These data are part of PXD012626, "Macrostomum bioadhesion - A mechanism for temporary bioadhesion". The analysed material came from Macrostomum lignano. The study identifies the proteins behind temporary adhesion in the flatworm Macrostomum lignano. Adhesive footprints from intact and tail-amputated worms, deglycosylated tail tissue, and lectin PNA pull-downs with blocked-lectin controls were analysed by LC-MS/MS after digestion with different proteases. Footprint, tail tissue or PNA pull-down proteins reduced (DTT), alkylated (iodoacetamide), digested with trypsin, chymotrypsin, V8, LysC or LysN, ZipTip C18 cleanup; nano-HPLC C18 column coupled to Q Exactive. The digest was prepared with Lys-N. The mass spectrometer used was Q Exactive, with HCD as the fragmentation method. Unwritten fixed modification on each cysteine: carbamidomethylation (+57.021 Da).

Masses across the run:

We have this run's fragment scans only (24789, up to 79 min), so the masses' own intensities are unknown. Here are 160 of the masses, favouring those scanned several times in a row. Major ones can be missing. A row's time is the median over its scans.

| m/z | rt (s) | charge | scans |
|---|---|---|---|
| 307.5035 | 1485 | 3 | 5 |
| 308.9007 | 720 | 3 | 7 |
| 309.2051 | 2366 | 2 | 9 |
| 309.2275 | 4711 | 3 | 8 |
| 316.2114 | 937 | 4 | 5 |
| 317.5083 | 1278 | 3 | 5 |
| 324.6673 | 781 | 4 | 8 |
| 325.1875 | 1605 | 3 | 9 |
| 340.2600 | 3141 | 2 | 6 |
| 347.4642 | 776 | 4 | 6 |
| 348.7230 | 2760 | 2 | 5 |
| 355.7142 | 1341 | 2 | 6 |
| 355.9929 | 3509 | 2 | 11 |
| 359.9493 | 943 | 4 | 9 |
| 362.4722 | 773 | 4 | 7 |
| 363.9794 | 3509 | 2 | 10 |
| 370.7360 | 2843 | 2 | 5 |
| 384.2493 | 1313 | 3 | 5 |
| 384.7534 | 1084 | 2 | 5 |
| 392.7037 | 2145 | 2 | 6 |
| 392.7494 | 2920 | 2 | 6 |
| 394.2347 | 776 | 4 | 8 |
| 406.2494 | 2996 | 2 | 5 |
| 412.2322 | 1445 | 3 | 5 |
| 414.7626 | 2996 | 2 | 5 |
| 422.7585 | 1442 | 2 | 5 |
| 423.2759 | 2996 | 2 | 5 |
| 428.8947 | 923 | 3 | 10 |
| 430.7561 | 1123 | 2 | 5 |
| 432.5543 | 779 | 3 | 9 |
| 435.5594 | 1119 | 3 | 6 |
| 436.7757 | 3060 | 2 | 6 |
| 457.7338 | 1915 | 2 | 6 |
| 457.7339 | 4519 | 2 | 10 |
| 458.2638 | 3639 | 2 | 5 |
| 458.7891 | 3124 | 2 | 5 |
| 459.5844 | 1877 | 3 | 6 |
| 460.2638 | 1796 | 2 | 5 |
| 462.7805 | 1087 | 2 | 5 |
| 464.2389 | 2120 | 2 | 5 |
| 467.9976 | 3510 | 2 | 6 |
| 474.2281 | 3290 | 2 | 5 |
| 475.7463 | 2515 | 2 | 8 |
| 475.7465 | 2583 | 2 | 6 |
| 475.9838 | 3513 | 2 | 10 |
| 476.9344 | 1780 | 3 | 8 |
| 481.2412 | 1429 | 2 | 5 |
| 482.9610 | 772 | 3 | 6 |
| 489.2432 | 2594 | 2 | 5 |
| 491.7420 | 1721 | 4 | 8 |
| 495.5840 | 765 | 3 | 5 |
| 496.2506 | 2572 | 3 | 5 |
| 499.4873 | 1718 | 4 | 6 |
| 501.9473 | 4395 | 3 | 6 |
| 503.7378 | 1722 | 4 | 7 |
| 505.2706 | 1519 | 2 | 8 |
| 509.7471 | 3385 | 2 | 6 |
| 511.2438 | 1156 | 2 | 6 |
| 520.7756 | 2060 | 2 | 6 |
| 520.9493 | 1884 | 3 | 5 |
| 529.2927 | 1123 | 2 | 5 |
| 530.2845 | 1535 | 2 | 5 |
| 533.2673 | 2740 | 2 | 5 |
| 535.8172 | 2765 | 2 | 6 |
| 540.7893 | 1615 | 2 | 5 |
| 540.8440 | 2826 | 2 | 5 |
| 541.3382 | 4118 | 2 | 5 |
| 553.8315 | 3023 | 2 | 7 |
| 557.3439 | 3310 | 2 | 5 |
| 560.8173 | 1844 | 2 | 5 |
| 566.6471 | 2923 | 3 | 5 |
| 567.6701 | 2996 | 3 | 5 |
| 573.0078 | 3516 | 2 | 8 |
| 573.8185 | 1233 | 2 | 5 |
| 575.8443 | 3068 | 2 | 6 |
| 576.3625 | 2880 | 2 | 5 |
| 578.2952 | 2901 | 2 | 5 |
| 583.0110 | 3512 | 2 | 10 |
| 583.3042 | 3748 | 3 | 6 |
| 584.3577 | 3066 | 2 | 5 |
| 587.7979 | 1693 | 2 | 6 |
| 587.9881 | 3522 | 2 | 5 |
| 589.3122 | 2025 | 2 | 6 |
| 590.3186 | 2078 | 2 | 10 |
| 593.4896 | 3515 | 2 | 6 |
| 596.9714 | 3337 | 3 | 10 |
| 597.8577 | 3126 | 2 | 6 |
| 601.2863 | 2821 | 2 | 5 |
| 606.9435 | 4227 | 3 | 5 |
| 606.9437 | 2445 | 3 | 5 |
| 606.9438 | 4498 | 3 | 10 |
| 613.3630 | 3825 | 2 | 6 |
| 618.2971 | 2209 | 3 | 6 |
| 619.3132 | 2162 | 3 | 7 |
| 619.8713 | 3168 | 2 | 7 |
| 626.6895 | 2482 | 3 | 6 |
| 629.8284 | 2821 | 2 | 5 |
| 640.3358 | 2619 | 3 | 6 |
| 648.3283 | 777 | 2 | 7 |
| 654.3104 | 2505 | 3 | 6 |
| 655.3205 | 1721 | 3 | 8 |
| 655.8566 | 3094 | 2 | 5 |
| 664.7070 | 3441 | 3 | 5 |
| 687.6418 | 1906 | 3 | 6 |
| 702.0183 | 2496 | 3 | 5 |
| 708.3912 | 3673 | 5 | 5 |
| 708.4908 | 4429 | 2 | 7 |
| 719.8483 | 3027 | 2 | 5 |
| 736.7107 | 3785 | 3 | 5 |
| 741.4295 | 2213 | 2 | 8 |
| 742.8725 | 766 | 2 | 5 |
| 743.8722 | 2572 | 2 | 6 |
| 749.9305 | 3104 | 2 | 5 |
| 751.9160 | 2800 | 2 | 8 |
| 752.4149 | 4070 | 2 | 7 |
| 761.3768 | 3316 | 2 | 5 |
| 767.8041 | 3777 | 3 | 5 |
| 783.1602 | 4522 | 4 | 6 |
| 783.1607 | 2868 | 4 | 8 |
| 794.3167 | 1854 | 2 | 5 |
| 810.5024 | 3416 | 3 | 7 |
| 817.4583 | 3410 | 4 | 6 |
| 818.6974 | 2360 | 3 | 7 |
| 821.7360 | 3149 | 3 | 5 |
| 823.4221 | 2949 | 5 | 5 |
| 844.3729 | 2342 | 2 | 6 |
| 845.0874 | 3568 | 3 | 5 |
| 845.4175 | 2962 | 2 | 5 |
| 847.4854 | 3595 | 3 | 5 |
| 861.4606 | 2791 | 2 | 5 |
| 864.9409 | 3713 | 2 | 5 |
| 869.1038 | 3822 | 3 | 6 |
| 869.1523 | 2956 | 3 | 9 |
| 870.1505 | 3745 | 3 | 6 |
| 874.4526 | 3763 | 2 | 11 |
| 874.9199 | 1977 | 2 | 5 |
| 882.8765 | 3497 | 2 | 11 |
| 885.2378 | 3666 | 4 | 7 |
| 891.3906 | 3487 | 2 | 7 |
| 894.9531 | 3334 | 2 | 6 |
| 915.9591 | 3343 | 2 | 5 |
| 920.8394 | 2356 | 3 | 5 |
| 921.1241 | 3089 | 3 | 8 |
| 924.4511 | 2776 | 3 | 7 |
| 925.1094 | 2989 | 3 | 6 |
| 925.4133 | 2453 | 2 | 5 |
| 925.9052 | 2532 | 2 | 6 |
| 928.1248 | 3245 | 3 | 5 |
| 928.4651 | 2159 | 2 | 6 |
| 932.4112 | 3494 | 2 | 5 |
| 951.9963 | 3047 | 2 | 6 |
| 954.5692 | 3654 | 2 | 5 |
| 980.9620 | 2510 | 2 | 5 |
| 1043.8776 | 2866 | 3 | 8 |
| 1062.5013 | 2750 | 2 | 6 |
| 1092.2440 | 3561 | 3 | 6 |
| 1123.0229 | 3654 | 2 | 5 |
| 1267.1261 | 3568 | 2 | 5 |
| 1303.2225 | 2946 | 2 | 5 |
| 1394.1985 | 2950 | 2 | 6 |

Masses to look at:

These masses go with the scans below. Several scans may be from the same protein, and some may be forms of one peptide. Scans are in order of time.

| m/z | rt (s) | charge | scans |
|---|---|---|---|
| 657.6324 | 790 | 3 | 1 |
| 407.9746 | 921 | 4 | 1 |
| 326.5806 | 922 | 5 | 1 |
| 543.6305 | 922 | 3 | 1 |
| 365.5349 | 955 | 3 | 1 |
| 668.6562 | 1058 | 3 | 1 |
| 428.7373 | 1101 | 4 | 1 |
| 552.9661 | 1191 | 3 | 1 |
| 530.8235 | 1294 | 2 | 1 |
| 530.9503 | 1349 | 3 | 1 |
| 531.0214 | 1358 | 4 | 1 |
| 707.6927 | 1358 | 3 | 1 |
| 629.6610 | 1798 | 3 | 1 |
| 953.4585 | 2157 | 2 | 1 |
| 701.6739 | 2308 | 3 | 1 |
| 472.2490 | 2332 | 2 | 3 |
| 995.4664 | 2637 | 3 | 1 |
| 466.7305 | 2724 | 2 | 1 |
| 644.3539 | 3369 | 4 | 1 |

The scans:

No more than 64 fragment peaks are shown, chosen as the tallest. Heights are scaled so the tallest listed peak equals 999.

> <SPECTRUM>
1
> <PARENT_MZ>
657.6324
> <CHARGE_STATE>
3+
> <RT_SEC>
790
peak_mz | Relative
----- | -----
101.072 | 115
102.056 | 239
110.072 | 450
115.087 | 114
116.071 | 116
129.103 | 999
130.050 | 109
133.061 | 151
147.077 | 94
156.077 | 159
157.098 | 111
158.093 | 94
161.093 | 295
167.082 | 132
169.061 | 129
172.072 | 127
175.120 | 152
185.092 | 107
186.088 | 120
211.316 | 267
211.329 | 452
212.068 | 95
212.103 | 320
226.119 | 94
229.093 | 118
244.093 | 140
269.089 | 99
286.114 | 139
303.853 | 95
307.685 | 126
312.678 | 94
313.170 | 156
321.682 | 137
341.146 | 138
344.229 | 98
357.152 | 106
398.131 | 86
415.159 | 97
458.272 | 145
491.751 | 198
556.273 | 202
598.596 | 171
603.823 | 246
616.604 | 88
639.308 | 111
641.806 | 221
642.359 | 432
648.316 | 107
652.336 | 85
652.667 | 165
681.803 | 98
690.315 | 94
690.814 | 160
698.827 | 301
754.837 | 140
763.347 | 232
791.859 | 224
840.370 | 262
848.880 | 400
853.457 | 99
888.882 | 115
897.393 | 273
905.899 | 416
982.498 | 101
Annotation: 161.093: y2 +AA; 129.103: b2^2 +KK; 344.229: b3 +S; 458.272: b4 +N; 642.359: b6 +PS; 321.682: b6^2; 853.457: b8 +PN; 982.498: b9 +E; 491.751: b9^2; 556.273: b10^2 +E; 641.806: b12^2 +GN; 698.827: b13^2 +N; 763.347: b14^2 +E; 791.859: b15^2 +G; 848.880: b16^2 +N; 905.899: b17^2 +N; 312.678: b6-H2O^2; 313.170: b6-NH3^2; 690.315: b13-NH3^2; 754.837: b14-NH3^2; 840.370: b16-NH3^2; 897.393: b17-NH3^2; 157.098: internal-PS-CO; 158.093: internal-NA-CO; 167.082: internal-PS-H2O; 172.072: internal-GN; 185.092: internal-PS; 186.088: internal-NA; 212.103: internal-NP; 229.093: internal-NN; 244.093: internal-NE; 286.114: internal-GNN; 341.146: internal-PNE; 357.152: internal-GNNA; 415.159: internal-EGNN; 102.056: imm(E)
Leading candidate: KKSNPSPNEEGNNEGNNAA
Confidence: almost certain

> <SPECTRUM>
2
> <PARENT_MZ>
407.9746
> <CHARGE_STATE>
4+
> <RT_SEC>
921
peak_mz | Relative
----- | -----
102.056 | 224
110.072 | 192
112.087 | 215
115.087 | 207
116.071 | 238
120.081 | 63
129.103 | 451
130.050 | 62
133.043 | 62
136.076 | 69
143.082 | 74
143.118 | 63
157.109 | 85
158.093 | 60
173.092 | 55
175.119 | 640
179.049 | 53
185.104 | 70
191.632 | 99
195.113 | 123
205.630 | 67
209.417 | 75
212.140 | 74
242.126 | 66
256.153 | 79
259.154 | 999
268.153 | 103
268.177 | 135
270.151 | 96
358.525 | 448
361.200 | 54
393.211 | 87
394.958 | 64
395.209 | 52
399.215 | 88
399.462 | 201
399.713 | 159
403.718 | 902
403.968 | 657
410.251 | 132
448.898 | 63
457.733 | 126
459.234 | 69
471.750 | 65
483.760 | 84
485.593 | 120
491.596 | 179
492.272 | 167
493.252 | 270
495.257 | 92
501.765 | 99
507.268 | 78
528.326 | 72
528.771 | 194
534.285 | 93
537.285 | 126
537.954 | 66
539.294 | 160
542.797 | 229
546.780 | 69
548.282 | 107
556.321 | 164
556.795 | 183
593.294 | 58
Annotation: 175.119: y1 +R; 259.154: y3^2 +WR; 268.153: y5^3 +RE; 501.765: y7^2 +AE; 537.285: y8^2 +A; 358.525: y8^3; 448.898: y11^3 +AAE; 556.321: b5; 492.272: b9^2; 556.795: b10^2 +E; 485.593: b12^3 +WR; 157.109: y1-H2O; 158.093: y1-NH3; 393.211: y5-NH3^2; 457.733: y6-NH3^2; 493.252: y7-NH3^2; 528.771: y8-NH3^2; 593.294: y9-NH3^2; 268.177: b2-NH3; 410.251: b4-NH3; 205.630: b4-NH3^2; 539.294: b5-NH3; 270.151: b5-NH3^2; 483.760: b9-NH3^2; 548.282: b10-NH3^2; 528.326: a5; 403.718: prec-NH3^4; 115.087: internal-AA-CO; 143.082: internal-AA; 102.056: imm(E); 112.087: imm(R-NH3); 403.968: prec-NH3^4+i
Leading candidate: KRAAEAAEREWRR
Confidence: almost certain

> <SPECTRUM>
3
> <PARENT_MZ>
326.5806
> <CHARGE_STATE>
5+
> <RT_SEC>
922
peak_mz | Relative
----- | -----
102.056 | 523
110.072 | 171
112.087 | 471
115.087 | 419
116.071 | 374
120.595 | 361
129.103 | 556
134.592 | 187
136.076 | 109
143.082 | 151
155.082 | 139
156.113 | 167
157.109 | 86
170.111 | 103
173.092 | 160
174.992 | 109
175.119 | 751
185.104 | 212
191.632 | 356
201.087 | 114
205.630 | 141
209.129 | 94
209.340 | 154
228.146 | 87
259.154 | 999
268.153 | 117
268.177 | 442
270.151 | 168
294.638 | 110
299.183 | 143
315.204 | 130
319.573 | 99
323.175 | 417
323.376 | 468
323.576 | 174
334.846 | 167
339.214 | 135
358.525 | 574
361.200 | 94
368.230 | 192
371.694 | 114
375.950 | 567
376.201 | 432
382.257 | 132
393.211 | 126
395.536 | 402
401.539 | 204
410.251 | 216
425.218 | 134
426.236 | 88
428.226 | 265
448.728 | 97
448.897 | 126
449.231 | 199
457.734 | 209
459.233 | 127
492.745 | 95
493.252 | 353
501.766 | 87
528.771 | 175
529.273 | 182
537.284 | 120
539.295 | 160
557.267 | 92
Same neutral mass as scan 2, at another charge and at about the same time. The peaks in common include that scan's y1, y3^2, y5^3, y7^2, y8^2, y8^3 and y11^3.
Annotation: 175.119: y1 +R; 259.154: y3^2 +WR; 268.153: y5^3 +RE; 501.766: y7^2 +AE; 334.846: y7^3; 537.284: y8^2 +A; 358.525: y8^3; 401.539: y9^3 +E; 425.218: y10^3 +A; 448.897: y11^3 +A; 157.109: y1-H2O; 393.211: y5-NH3^2; 457.734: y6-NH3^2; 493.252: y7-NH3^2; 528.771: y8-NH3^2; 268.177: b2-NH3; 134.592: b2-NH3^2; 339.214: b3-NH3; 170.111: b3-NH3^2; 410.251: b4-NH3; 205.630: b4-NH3^2; 539.295: b5-NH3; 270.151: b5-NH3^2; 323.175: prec-NH3^5; 115.087: internal-AA-CO; 143.082: internal-AA; 173.092: internal-AE-CO; 201.087: internal-AE; 228.146: internal-RA; 299.183: internal-RAA; 428.226: internal-RAAE; 102.056: imm(E); 112.087: imm(R-NH3); 323.376: prec-NH3^5+i; 323.576: prec-NH3^5+2i; 449.231: y11^3+i; 529.273: y8-NH3^2+i
Leading candidate: KRAAEAAEREWRR
Confidence: almost certain

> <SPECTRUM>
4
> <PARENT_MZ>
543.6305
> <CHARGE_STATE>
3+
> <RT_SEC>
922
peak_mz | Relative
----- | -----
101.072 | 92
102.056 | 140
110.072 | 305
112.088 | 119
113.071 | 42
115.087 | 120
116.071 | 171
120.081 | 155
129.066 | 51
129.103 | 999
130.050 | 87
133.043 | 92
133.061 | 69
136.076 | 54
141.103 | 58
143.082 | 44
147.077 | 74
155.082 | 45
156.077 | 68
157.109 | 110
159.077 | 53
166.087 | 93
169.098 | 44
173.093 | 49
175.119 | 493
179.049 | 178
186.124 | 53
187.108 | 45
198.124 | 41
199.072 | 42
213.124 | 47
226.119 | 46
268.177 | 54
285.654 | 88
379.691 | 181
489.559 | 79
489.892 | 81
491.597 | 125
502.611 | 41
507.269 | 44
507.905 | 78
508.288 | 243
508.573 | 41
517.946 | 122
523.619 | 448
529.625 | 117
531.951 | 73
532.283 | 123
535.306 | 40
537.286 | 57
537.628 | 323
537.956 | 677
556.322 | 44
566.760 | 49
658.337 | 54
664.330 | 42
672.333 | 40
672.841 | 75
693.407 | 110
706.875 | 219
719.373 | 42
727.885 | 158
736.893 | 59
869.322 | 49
The same neutral mass as scan 2, at another charge and at about the same time. The peaks in common include that scan's b5, y1 and y8^2.
Annotation: 175.119: y1 +R; 537.286: y8^2; 672.841: y11^2 +AAE; 556.322: b5; 727.885: b12^2; 157.109: y1-H2O; 664.330: y11-NH3^2; 268.177: b2-NH3; 719.373: b12-NH3^2; 537.628: prec-H2O^3; 537.956: prec-NH3^3; 102.056: imm(E); 112.088: imm(R-NH3)
Leading candidate: KRAAEAAEREWRR
Confidence: highly likely

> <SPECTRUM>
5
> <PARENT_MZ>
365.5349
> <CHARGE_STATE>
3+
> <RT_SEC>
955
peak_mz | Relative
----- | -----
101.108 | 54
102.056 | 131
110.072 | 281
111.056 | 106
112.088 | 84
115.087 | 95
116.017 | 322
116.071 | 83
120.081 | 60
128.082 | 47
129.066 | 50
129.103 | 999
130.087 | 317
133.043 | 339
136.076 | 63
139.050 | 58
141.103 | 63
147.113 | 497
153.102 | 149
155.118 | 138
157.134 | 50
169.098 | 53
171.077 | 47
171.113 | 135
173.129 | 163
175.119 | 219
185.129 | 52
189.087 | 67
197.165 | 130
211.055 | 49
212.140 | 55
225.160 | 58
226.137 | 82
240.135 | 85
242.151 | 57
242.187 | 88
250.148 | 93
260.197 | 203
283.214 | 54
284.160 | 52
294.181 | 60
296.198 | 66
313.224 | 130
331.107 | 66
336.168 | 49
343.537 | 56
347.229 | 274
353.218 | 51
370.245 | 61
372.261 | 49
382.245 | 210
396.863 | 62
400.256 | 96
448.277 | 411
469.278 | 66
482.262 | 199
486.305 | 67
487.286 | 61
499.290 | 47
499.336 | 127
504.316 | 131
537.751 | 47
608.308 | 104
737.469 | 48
Annotation: 147.113: y1 +K; 260.197: y2 +I; 347.229: y3 +S; 448.277: y4 +T; 608.308: y5 +C; 242.187: b2 +KI; 313.224: b3 +A; 400.256: b4 +S; 487.286: b5 +S; 129.103: y1-H2O; 130.087: y1-NH3; 225.160: b2-NH3; 296.198: b3-NH3; 382.245: b4-H2O; 469.278: b5-H2O; 101.108: a1; 372.261: a4; 133.043: imm(C(cam))
Leading candidate: KIASSCTSIK
Confidence: almost certain

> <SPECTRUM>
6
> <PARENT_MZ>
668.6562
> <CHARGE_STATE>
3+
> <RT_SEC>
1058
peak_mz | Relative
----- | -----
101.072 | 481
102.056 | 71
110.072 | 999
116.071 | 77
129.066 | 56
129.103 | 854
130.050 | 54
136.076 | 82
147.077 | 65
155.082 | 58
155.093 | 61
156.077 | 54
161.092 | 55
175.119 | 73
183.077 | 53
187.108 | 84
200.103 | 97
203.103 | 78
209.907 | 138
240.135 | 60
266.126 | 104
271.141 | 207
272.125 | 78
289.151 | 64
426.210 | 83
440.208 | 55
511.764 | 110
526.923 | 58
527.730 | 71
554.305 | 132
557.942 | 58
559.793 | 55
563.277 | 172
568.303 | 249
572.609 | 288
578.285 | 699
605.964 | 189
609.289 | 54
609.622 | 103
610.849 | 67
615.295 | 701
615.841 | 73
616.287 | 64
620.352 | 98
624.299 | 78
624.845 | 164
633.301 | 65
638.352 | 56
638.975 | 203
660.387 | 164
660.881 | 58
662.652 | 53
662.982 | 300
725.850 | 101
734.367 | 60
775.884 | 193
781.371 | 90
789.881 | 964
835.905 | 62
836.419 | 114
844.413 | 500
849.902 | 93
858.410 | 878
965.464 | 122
Annotation: 161.092: y2 +AA; 289.151: y3 +Q; 426.210: y4 +H; 836.419: b7; 965.464: b8 +E; 725.850: b12^2; 789.881: b13^2 +Q; 858.410: b14^2 +H; 271.141: y3-H2O; 272.125: y3-NH3; 781.371: b13-NH3^2; 849.902: b14-NH3^2; 662.652: prec-H2O^3; 662.982: prec-NH3^3; 101.072: imm(Q); 102.056: imm(E); 110.072: imm(H)
Leading candidate: KSRFSTEEEREAQHQAA
Confidence: highly likely

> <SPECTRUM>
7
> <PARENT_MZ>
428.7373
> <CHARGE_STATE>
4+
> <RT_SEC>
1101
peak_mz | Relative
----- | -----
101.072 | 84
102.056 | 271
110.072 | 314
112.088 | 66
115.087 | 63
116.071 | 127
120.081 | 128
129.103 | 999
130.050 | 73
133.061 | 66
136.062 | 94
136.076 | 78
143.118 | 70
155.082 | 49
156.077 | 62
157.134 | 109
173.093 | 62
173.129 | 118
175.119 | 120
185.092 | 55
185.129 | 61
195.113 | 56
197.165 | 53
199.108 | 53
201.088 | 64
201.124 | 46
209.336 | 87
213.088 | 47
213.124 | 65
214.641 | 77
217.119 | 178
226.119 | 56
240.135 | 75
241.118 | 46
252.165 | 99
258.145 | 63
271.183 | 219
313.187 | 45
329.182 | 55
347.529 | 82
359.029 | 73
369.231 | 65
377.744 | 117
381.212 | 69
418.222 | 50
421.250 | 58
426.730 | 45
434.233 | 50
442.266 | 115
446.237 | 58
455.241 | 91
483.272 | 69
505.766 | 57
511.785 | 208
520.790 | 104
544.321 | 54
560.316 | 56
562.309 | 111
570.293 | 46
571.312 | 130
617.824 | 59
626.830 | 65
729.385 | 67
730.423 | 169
Annotation: 271.183: y4^2; 377.744: y6^2 +GR; 252.165: y6^3; 520.790: y10^2; 347.529: y10^3; 381.212: y11^3 +T; 258.145: b2 +KE; 329.182: b3 +A; 442.266: b4 +L; 571.312: b5 +E; 729.385: b7 +TG; 369.231: y6-NH3^2; 483.272: y9-H2O^2; 511.785: y10-H2O^2; 562.309: y11-H2O^2; 626.830: y12-H2O^2; 240.135: b2-H2O; 241.118: b2-NH3; 213.124: b4-NH3^2; 102.056: imm(E); 112.088: imm(R-NH3)
Leading candidate: KEALETGGGDGRPRRL
Confidence: almost certain

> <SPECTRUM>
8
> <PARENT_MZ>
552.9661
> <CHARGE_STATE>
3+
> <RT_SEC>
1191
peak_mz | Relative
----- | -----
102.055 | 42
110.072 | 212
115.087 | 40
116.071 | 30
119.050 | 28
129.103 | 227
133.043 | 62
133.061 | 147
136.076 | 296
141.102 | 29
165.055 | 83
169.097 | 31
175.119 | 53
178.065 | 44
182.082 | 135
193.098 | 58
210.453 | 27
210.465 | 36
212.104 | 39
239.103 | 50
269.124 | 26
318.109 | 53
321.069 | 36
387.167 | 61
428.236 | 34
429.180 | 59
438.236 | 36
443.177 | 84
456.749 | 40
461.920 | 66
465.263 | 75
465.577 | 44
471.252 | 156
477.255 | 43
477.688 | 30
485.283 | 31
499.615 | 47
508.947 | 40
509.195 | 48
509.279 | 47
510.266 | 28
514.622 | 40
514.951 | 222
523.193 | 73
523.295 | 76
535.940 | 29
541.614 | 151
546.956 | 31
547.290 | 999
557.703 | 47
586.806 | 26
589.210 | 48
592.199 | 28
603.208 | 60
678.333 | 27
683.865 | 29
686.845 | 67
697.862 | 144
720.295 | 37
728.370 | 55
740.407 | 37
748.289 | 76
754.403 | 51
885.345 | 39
Annotation: 133.061: y1 +N; 465.263: y7^2; 586.806: y9^2 +QD; 686.845: y11^2 +AE; 510.266: y12^3 +R; 485.283: b4; 728.370: b6 +QD; 456.749: y7-NH3^2; 678.333: y11-NH3^2; 697.862: b11-NH3^2; 754.403: b12-NH3^2; 546.956: prec-H2O^3; 547.290: prec-NH3^3; 102.055: imm(E)
Leading candidate: KRAEQDRLREELN
Confidence: more likely than not

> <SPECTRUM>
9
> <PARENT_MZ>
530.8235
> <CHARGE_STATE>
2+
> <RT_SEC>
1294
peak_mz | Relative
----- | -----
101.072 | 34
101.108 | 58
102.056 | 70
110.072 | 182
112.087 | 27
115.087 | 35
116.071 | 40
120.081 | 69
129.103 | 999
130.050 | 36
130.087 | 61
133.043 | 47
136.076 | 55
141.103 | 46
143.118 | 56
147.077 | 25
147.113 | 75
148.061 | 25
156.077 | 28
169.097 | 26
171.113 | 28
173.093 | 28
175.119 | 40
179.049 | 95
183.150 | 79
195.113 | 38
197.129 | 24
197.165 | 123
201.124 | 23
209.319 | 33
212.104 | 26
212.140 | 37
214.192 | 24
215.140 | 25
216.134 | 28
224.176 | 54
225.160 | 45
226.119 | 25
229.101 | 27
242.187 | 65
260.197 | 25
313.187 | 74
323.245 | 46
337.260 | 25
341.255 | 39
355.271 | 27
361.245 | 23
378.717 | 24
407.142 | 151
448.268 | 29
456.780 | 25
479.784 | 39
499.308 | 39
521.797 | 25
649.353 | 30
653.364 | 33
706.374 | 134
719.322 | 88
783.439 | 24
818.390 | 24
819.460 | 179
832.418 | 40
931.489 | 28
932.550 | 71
Annotation: 147.113: y1 +K; 260.197: y2 +L; 361.245: y3 +T; 649.353: y7; 706.374: y8 +G; 819.460: y9 +L; 932.550: y10 +L; 242.187: b2 +KL; 355.271: b3 +L; 129.103: y1-H2O; 130.087: y1-NH3; 224.176: b2-H2O; 225.160: b2-NH3; 337.260: b3-H2O; 783.439: b9-H2O; 101.108: a1; 214.192: a2
Leading candidate: KLLGSGGSTLK
Confidence: almost certain

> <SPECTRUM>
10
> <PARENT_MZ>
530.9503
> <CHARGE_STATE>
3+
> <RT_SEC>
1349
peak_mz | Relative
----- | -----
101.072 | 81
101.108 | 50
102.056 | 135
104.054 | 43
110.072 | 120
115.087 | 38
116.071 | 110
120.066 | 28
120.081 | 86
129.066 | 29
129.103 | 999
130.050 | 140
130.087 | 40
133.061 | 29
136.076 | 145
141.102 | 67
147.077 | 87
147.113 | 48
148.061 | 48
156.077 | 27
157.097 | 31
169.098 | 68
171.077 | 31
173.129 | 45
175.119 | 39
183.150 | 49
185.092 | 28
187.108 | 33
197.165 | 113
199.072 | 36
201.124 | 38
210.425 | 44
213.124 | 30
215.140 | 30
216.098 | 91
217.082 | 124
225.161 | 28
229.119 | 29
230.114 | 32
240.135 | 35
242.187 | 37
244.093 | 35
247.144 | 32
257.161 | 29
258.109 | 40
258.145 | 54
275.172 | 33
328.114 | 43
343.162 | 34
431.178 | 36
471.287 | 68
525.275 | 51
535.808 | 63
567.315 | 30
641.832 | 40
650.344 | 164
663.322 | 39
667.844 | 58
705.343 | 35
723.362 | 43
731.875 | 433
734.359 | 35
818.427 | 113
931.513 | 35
Annotation: 147.077: y1 +Q; 471.287: y7^2; 535.808: y8^2 +E; 650.344: y10^2 +ND; 731.875: y11^2 +Y; 129.066: y1-H2O; 130.050: y1-NH3; 258.109: y2-NH3; 641.832: y10-NH3^2; 723.362: y11-NH3^2; 101.108: a1; 525.275: prec-NH3^3; 101.072: imm(Q); 102.056: imm(E); 136.076: imm(Y)
Leading candidate: KYNDEIRRQIQQ
Confidence: highly likely

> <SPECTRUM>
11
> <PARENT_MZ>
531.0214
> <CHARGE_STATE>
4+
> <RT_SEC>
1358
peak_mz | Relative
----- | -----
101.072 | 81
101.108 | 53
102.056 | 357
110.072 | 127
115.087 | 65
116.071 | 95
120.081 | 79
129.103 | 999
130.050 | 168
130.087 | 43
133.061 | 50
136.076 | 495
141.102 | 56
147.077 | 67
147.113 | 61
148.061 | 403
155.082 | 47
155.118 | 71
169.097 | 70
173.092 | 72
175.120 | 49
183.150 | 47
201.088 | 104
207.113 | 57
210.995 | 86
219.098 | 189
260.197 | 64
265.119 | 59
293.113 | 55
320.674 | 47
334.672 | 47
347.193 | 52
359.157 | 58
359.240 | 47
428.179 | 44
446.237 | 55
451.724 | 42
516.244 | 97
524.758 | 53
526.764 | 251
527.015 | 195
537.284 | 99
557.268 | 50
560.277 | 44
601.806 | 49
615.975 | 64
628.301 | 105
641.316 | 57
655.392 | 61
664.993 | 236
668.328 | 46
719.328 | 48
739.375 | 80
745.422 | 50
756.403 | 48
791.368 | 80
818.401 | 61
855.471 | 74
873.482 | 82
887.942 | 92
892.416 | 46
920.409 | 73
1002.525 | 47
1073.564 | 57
Annotation: 148.061: y1 +E; 219.098: y2 +A; 347.193: y3 +K; 745.422: y6 +ERI; 873.482: y7 +Q; 1002.525: y8 +E; 1073.564: y9 +A; 537.284: y9^2; 601.806: y10^2 +E; 641.316: y16^3; 664.993: y17^3 +A; 756.403: b7; 524.758: b9^2 +YE; 560.277: b10^2 +A; 887.942: b15^2; 130.050: y1-H2O; 201.088: y2-H2O; 855.471: y7-H2O; 334.672: b6-NH3^2; 739.375: b7-NH3; 451.724: b8-NH3^2; 516.244: b9-NH3^2; 101.108: a1; 526.764: prec-NH3^4; 265.119: internal-YE-CO; 293.113: internal-YE; 101.072: imm(Q); 102.056: imm(E); 136.076: imm(Y); 527.015: prec-NH3^4+i
Leading candidate: KAEREAAYEAEQERIKAE
Confidence: almost certain

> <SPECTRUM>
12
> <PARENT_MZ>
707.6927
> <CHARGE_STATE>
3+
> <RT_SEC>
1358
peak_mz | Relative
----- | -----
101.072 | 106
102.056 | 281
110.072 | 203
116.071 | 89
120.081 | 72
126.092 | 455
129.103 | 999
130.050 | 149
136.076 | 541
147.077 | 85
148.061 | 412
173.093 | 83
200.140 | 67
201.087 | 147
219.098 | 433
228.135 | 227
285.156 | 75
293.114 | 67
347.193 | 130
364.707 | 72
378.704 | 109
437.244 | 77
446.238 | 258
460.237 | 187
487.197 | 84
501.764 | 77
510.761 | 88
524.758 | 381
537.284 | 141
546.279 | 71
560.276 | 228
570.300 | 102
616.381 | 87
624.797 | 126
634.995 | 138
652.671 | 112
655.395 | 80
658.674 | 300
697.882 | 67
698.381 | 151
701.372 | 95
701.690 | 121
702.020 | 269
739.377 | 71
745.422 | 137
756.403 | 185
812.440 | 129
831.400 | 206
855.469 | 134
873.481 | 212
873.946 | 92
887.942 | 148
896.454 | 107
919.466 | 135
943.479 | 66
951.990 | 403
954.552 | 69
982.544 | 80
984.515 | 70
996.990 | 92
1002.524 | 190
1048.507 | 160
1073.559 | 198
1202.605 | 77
Same neutral mass as scan 11, in a different charge state and at about the same time. Shared peaks include scan 11's y1, y2, y3, y6, y7, y8, y9 and y9^2.
Annotation: 148.061: y1 +E; 219.098: y2 +A; 347.193: y3 +K; 616.381: y5 +RI; 745.422: y6 +E; 873.481: y7 +Q; 437.244: y7^2; 1002.524: y8 +E; 501.764: y8^2; 1073.559: y9 +A; 537.284: y9^2; 1202.605: y10 +E; 996.990: y17^2; 200.140: b2 +KA; 756.403: b7; 378.704: b7^2; 919.466: b8 +Y; 460.237: b8^2; 1048.507: b9 +E; 524.758: b9^2; 560.276: b10^2 +A; 624.797: b11^2 +E; 831.400: b14^2 +QER; 887.942: b15^2 +I; 951.990: b16^2 +K; 130.050: y1-H2O; 201.087: y2-H2O; 855.469: y7-H2O; 984.515: y8-H2O; 739.377: b7-NH3; 943.479: b16-NH3^2; 701.690: prec-H2O^3; 702.020: prec-NH3^3; 293.114: internal-YE; 101.072: imm(Q); 102.056: imm(E); 136.076: imm(Y)
Leading candidate: KAEREAAYEAEQERIKAE
Confidence: almost certain

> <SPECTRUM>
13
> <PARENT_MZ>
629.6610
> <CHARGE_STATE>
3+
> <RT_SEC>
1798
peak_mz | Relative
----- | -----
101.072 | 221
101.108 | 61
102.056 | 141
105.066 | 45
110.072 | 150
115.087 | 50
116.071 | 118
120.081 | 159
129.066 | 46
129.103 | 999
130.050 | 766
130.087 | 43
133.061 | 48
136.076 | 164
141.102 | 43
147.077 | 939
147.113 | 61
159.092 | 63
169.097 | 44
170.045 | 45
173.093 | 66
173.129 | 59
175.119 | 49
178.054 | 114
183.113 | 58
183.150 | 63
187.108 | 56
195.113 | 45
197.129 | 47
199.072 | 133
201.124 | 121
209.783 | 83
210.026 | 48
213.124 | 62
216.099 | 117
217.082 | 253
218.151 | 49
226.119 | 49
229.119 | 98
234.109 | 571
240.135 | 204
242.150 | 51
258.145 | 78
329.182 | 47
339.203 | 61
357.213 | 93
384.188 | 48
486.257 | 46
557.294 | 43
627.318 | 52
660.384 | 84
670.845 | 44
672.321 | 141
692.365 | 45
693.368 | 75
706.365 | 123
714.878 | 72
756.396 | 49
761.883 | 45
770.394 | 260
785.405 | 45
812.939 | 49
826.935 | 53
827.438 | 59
Annotation: 147.077: y1 +Q; 234.109: y2 +S; 258.145: b2 +KE; 357.213: b3 +V; 486.257: b4 +E; 557.294: b5 +A; 672.321: b6 +D; 785.405: b7 +L; 670.845: b12^2; 706.365: b13^2 +A; 770.394: b14^2 +Q; 826.935: b15^2 +L; 129.066: y1-H2O; 130.050: y1-NH3; 216.099: y2-H2O; 217.082: y2-NH3; 329.182: y3-H2O; 756.396: y7-NH3; 827.438: y8-NH3; 240.135: b2-H2O; 339.203: b3-H2O; 761.883: b14-NH3^2; 101.108: a1; 173.129: internal-LS-CO; 183.113: internal-LS-H2O; 201.124: internal-LS; 229.119: internal-EV; 242.150: internal-LQ; 101.072: imm(Q); 102.056: imm(E)
Leading candidate: KEVEADLQEARAAQLSQ isolated at M+1
Confidence: almost certain

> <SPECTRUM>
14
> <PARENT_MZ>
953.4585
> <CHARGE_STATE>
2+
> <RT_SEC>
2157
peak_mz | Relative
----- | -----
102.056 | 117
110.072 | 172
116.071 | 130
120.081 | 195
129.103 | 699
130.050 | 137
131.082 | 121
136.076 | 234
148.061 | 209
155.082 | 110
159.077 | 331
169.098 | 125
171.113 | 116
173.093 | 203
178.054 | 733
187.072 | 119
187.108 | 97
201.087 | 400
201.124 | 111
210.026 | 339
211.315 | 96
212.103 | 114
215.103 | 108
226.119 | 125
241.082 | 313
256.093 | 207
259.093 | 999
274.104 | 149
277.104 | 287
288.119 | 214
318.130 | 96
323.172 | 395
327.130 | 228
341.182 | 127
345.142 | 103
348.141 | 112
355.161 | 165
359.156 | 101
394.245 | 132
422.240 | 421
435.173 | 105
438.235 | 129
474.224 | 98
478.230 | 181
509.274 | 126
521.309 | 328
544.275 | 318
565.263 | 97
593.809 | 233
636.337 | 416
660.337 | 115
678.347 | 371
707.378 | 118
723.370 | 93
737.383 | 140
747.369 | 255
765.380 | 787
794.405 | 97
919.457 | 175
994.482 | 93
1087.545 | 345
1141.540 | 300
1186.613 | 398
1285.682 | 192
Annotation: 148.061: y1 +E; 277.104: y2 +E; 348.141: y3 +A; 435.173: y4 +S; 1141.540: y12; 478.230: b4; 565.263: b5 +S; 678.347: b6 +L; 765.380: b7 +S; 919.457: b9 +PG; 1087.545: b11 +PA; 544.275: b11^2; 1186.613: b12 +V; 593.809: b12^2; 1285.682: b13 +V; 130.050: y1-H2O; 259.093: y2-H2O; 660.337: b6-H2O; 747.369: b7-H2O; 737.383: a7; 226.119: internal-GPA; 256.093: internal-ADS-H2O; 274.104: internal-ADS; 288.119: internal-SAE; 323.172: internal-PGPA; 345.142: internal-DASA; 359.156: internal-ASAE; 422.240: internal-PGPAV; 521.309: internal-PGPAVV; 102.056: imm(E); 136.076: imm(Y)
Leading candidate: KYADSLSPGPAVVDASAEE
Confidence: almost certain

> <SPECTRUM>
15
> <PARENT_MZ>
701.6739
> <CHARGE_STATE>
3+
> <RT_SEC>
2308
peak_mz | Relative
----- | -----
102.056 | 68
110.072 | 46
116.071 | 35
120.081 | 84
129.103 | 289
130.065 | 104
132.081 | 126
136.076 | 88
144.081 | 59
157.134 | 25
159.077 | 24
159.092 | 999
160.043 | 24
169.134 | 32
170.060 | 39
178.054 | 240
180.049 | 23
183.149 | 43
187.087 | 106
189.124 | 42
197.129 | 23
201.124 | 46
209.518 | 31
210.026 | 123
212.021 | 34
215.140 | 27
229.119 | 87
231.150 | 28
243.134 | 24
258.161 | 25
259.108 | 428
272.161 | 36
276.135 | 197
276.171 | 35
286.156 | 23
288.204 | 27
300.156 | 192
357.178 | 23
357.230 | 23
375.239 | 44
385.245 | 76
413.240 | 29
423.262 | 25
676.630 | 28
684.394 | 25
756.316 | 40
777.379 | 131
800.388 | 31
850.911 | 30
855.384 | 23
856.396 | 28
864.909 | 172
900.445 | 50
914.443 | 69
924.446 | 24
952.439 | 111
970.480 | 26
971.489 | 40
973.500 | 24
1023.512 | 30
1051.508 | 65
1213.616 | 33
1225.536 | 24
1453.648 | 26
Annotation: 276.135: y2 +WA; 276.171: b2 +KF; 375.239: b3 +V; 777.379: b7; 973.500: b9 +PV; 800.388: b14^2; 864.909: b15^2 +E; 914.443: b16^2 +V; 258.161: b2-H2O; 357.230: b3-H2O; 856.396: b15-NH3^2; 756.316: internal-PRDEEE; 102.056: imm(E); 120.081: imm(F); 159.092: imm(W)
Leading candidate: KFVETGDPVPRDEEEVWA
Confidence: highly likely

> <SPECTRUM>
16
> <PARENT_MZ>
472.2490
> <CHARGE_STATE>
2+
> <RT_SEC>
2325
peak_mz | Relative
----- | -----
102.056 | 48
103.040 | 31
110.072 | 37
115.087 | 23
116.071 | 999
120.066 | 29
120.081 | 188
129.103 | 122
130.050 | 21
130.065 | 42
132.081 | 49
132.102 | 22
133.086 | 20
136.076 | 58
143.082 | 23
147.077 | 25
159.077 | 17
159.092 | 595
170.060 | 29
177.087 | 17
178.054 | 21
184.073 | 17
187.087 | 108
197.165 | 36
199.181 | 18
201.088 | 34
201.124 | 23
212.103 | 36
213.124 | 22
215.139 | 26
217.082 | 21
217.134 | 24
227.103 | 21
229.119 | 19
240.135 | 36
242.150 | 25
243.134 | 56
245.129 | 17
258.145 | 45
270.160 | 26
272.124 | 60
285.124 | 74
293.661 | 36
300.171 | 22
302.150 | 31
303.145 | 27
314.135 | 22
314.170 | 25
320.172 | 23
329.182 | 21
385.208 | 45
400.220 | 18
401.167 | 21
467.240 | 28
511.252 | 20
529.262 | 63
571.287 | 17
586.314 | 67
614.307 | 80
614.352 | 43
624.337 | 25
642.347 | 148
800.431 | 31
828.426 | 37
Annotation: 116.071: y1 +P; 302.150: y2 +W; 258.145: b2 +KE; 329.182: b3 +A; 400.220: b4 +A; 529.262: b5 +E; 642.347: b6 +L; 828.426: b7 +W; 240.135: b2-H2O; 511.252: b5-H2O; 624.337: b6-H2O; 614.352: a6; 800.431: a7; 115.087: internal-AA-CO; 143.082: internal-AA; 201.088: internal-EA; 215.139: internal-EL-CO; 243.134: internal-EL; 272.124: internal-EAA; 300.171: internal-LW; 314.170: internal-AEL; 385.208: internal-AAEL; 401.167: internal-EAAE; 102.056: imm(E); 159.092: imm(W)
Leading candidate: KEAAELWP
Confidence: almost certain

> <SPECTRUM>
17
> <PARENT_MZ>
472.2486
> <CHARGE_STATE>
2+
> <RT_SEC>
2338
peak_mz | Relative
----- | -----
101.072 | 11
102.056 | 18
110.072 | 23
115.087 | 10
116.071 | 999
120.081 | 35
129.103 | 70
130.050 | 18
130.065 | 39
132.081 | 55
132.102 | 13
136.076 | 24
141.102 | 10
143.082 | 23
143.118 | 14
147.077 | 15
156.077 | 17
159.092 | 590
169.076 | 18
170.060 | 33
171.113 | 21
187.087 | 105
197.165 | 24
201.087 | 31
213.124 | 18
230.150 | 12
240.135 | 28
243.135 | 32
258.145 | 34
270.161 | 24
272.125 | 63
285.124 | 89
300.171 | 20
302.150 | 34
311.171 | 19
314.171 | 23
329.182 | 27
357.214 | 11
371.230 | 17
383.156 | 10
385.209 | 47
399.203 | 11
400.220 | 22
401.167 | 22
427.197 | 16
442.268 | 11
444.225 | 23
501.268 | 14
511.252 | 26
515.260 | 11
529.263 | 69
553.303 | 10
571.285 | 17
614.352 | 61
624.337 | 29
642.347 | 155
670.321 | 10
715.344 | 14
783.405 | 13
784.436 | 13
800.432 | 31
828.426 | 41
The same precursor as scan 16 and at about the same time. Shared peaks include scan 16's b2, b3, b4, b5, b6, b7, y1 and y2.
Annotation: 116.071: y1 +P; 302.150: y2 +W; 258.145: b2 +KE; 329.182: b3 +A; 400.220: b4 +A; 529.263: b5 +E; 642.347: b6 +L; 828.426: b7 +W; 240.135: b2-H2O; 311.171: b3-H2O; 511.252: b5-H2O; 624.337: b6-H2O; 230.150: a2; 501.268: a5; 614.352: a6; 800.432: a7; 115.087: internal-AA-CO; 143.082: internal-AA; 201.087: internal-EA; 243.135: internal-EL; 272.125: internal-EAA; 300.171: internal-LW; 314.171: internal-AEL; 385.209: internal-AAEL; 401.167: internal-EAAE; 102.056: imm(E); 159.092: imm(W)
Leading candidate: KEAAELWP
Confidence: almost certain

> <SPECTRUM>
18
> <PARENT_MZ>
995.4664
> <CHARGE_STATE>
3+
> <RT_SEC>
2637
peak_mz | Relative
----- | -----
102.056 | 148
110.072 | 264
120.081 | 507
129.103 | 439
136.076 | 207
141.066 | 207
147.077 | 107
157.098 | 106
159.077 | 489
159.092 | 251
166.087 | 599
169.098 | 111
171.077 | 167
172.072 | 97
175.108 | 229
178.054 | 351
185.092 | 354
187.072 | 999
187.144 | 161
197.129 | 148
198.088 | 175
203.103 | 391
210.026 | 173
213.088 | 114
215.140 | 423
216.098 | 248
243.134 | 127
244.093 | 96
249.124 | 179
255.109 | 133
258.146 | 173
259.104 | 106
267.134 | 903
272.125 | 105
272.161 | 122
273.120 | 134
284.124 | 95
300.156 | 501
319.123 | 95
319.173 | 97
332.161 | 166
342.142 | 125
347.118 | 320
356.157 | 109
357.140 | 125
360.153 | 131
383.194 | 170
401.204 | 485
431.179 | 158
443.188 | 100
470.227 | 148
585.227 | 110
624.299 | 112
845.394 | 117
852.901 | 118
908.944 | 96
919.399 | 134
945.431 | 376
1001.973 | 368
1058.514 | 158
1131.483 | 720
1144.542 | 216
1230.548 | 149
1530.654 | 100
Annotation: -
Leading candidate: unidentified

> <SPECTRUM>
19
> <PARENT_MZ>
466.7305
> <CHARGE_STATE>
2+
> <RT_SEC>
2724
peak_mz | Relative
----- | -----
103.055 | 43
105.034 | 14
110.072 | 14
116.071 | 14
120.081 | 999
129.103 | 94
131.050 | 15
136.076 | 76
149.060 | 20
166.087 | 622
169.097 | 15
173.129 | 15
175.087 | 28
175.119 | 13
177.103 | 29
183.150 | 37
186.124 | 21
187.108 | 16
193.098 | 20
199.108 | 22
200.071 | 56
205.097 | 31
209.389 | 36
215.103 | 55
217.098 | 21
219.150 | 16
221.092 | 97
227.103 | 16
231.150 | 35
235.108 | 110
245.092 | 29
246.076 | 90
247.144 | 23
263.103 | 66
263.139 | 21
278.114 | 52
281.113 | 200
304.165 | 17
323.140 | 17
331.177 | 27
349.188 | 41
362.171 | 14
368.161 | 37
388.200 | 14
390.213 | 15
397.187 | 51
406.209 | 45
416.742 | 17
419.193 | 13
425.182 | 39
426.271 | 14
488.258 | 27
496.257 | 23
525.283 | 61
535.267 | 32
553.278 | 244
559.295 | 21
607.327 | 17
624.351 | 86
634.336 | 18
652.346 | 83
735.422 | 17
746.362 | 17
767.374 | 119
Annotation: 166.087: y1 +F; 281.113: y2 +D; 186.124: b2 +KG; 349.188: b3 +Y; 406.209: b4 +G; 553.278: b5 +F; 652.346: b6 +V; 767.374: b7 +D; 263.103: y2-H2O; 362.171: y3-H2O; 169.097: b2-NH3; 331.177: b3-H2O; 388.200: b4-H2O; 535.267: b5-H2O; 634.336: b6-H2O; 525.283: a5; 624.351: a6; 177.103: internal-GF-CO; 187.108: internal-VD-CO; 193.098: internal-GY-CO; 205.097: internal-GF; 215.103: internal-VD; 219.150: internal-FV-CO; 221.092: internal-GY; 247.144: internal-FV; 278.114: internal-GYG; 304.165: internal-GFV; 368.161: internal-YGF; 419.193: internal-GFVD; 425.182: internal-GYGF; 120.081: imm(F); 136.076: imm(Y)
Leading candidate: KGYGFVDF
Confidence: almost certain

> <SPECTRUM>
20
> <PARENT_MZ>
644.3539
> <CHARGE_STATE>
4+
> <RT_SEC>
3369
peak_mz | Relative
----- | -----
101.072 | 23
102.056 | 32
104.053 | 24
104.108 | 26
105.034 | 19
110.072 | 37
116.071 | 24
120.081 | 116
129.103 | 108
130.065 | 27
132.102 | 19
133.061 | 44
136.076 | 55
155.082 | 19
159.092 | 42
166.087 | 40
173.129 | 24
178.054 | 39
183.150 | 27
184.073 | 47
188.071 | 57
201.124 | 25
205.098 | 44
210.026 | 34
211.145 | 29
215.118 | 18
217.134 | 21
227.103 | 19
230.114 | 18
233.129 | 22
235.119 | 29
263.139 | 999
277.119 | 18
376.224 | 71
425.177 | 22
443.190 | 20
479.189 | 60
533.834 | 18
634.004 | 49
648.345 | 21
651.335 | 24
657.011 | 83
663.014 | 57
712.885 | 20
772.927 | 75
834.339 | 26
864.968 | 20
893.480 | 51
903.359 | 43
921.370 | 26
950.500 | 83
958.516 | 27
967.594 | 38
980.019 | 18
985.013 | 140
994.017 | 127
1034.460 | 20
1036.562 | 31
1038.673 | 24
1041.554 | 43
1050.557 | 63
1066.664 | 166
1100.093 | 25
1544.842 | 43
Annotation: 166.087: y1 +F; 263.139: y2 +P; 376.224: y3 +L; 967.594: b8; 1066.664: b9 +V; 533.834: b9^2; 1544.842: b13; 772.927: b13^2; 864.968: b15^2 +PS; 893.480: b16^2 +G; 950.500: b17^2 +N; 634.004: b17^3; 994.017: b18^2 +S; 663.014: b18^3; 1050.557: b19^2 +L; 1100.093: b20^2 +V; 227.103: b2-NH3; 985.013: b18-H2O^2; 1041.554: b19-H2O^2; 1038.673: a9; 173.129: internal-SL-CO; 183.150: internal-LP-CO; 201.124: internal-SL; 211.145: internal-LP; 235.119: internal-PH; 443.190: internal-PSGNS; 479.189: internal-PHED; 102.056: imm(E); 110.072: imm(H); 120.081: imm(F)
Leading candidate: KDLIRDLIVPHEDPSGNSLVLPF
Confidence: almost certain

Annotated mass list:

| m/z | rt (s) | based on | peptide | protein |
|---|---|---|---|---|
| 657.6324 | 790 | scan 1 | KKSNPSPNEEGNNEGNNAA | Amino acid transporter (A0A267GPK7) |
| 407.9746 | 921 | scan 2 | KRAAEAAEREWRR | Cilia- and flagella-associated protein 45 (A0A1I8GY58) |
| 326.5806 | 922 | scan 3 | KRAAEAAEREWRR | Cilia- and flagella-associated protein 45 (A0A1I8GY58) |
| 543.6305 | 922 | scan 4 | KRAAEAAEREWRR | Cilia- and flagella-associated protein 45 (A0A1I8GY58) |
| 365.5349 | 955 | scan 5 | KIASSCTSIK | Large ribosomal subunit protein uL14 (A0A267EQJ2) |
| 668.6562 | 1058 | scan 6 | KSRFSTEEEREAQHQAA | Cilia- and flagella-associated protein 45 (A0A1I8GY58) |
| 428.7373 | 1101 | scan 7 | KEALETGGGDGRPRRL | Amino acid transporter (A0A267GPK7) |
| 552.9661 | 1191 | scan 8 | KRAEQDRLREELN (uncertain) | Cilia- and flagella-associated protein 45 (A0A1I8GY58), if the peptide is right |
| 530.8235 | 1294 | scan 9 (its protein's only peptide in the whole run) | KLLGSGGSTLK | KH_dom_type_1 domain-containing protein (A0A1I8GCA0) (rests on one peptide) |
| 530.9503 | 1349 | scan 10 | KYNDEIRRQIQQ | Cilia- and flagella-associated protein 45 (A0A1I8GY58) |
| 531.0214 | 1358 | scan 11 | KAEREAAYEAEQERIKAE | Cilia- and flagella-associated protein 45 (A0A1I8GY58) |
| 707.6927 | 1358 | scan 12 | KAEREAAYEAEQERIKAE | Cilia- and flagella-associated protein 45 (A0A1I8GY58) |
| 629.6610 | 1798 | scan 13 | KEVEADLQEARAAQLSQ isolated at M+1 | Cilia- and flagella-associated protein 45 (A0A1I8GY58) |
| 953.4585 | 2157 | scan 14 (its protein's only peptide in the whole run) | KYADSLSPGPAVVDASAEE | UspA domain-containing protein (A0A267EWV0) (rests on one peptide) |
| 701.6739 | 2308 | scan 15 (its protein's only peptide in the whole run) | KFVETGDPVPRDEEEVWA | COesterase domain-containing protein (A0A1I8I8G1) (rests on one peptide) |
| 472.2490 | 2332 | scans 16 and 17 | KEAAELWP | Large ribosomal subunit protein uL14 (A0A267EQJ2) |
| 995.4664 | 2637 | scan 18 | unknown | - |
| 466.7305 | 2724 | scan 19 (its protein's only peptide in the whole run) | KGYGFVDF | RRM domain-containing protein (A0A267GSH2) (rests on one peptide) |
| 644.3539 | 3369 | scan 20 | KDLIRDLIVPHEDPSGNSLVLPF | Cilia- and flagella-associated protein 45 (A0A1I8GY58) |

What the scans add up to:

- Scans 1 and 7: 2 peptides of Amino acid transporter (BOX15_Mlig018090g2, A0A267GPK7). These scans cover residues 13-31 and 540-555 of its 595 residues.
- Scans 2, 3, 4, 6, 10, 11, 12, 13 and 20: 6 peptides of Cilia- and flagella-associated protein 45 (A0A1I8GY58). These scans cover residues 124-146, 155-171, 428-445, 473-485, 495-511 and 554-565 of its 631 residues. Scan 8 may belong here too.
- Scans 5, 16 and 17: 2 peptides of Large ribosomal subunit protein uL14 (BOX15_Mlig022461g1, A0A267EQJ2). These scans cover residues 121-138 of its 138 residues.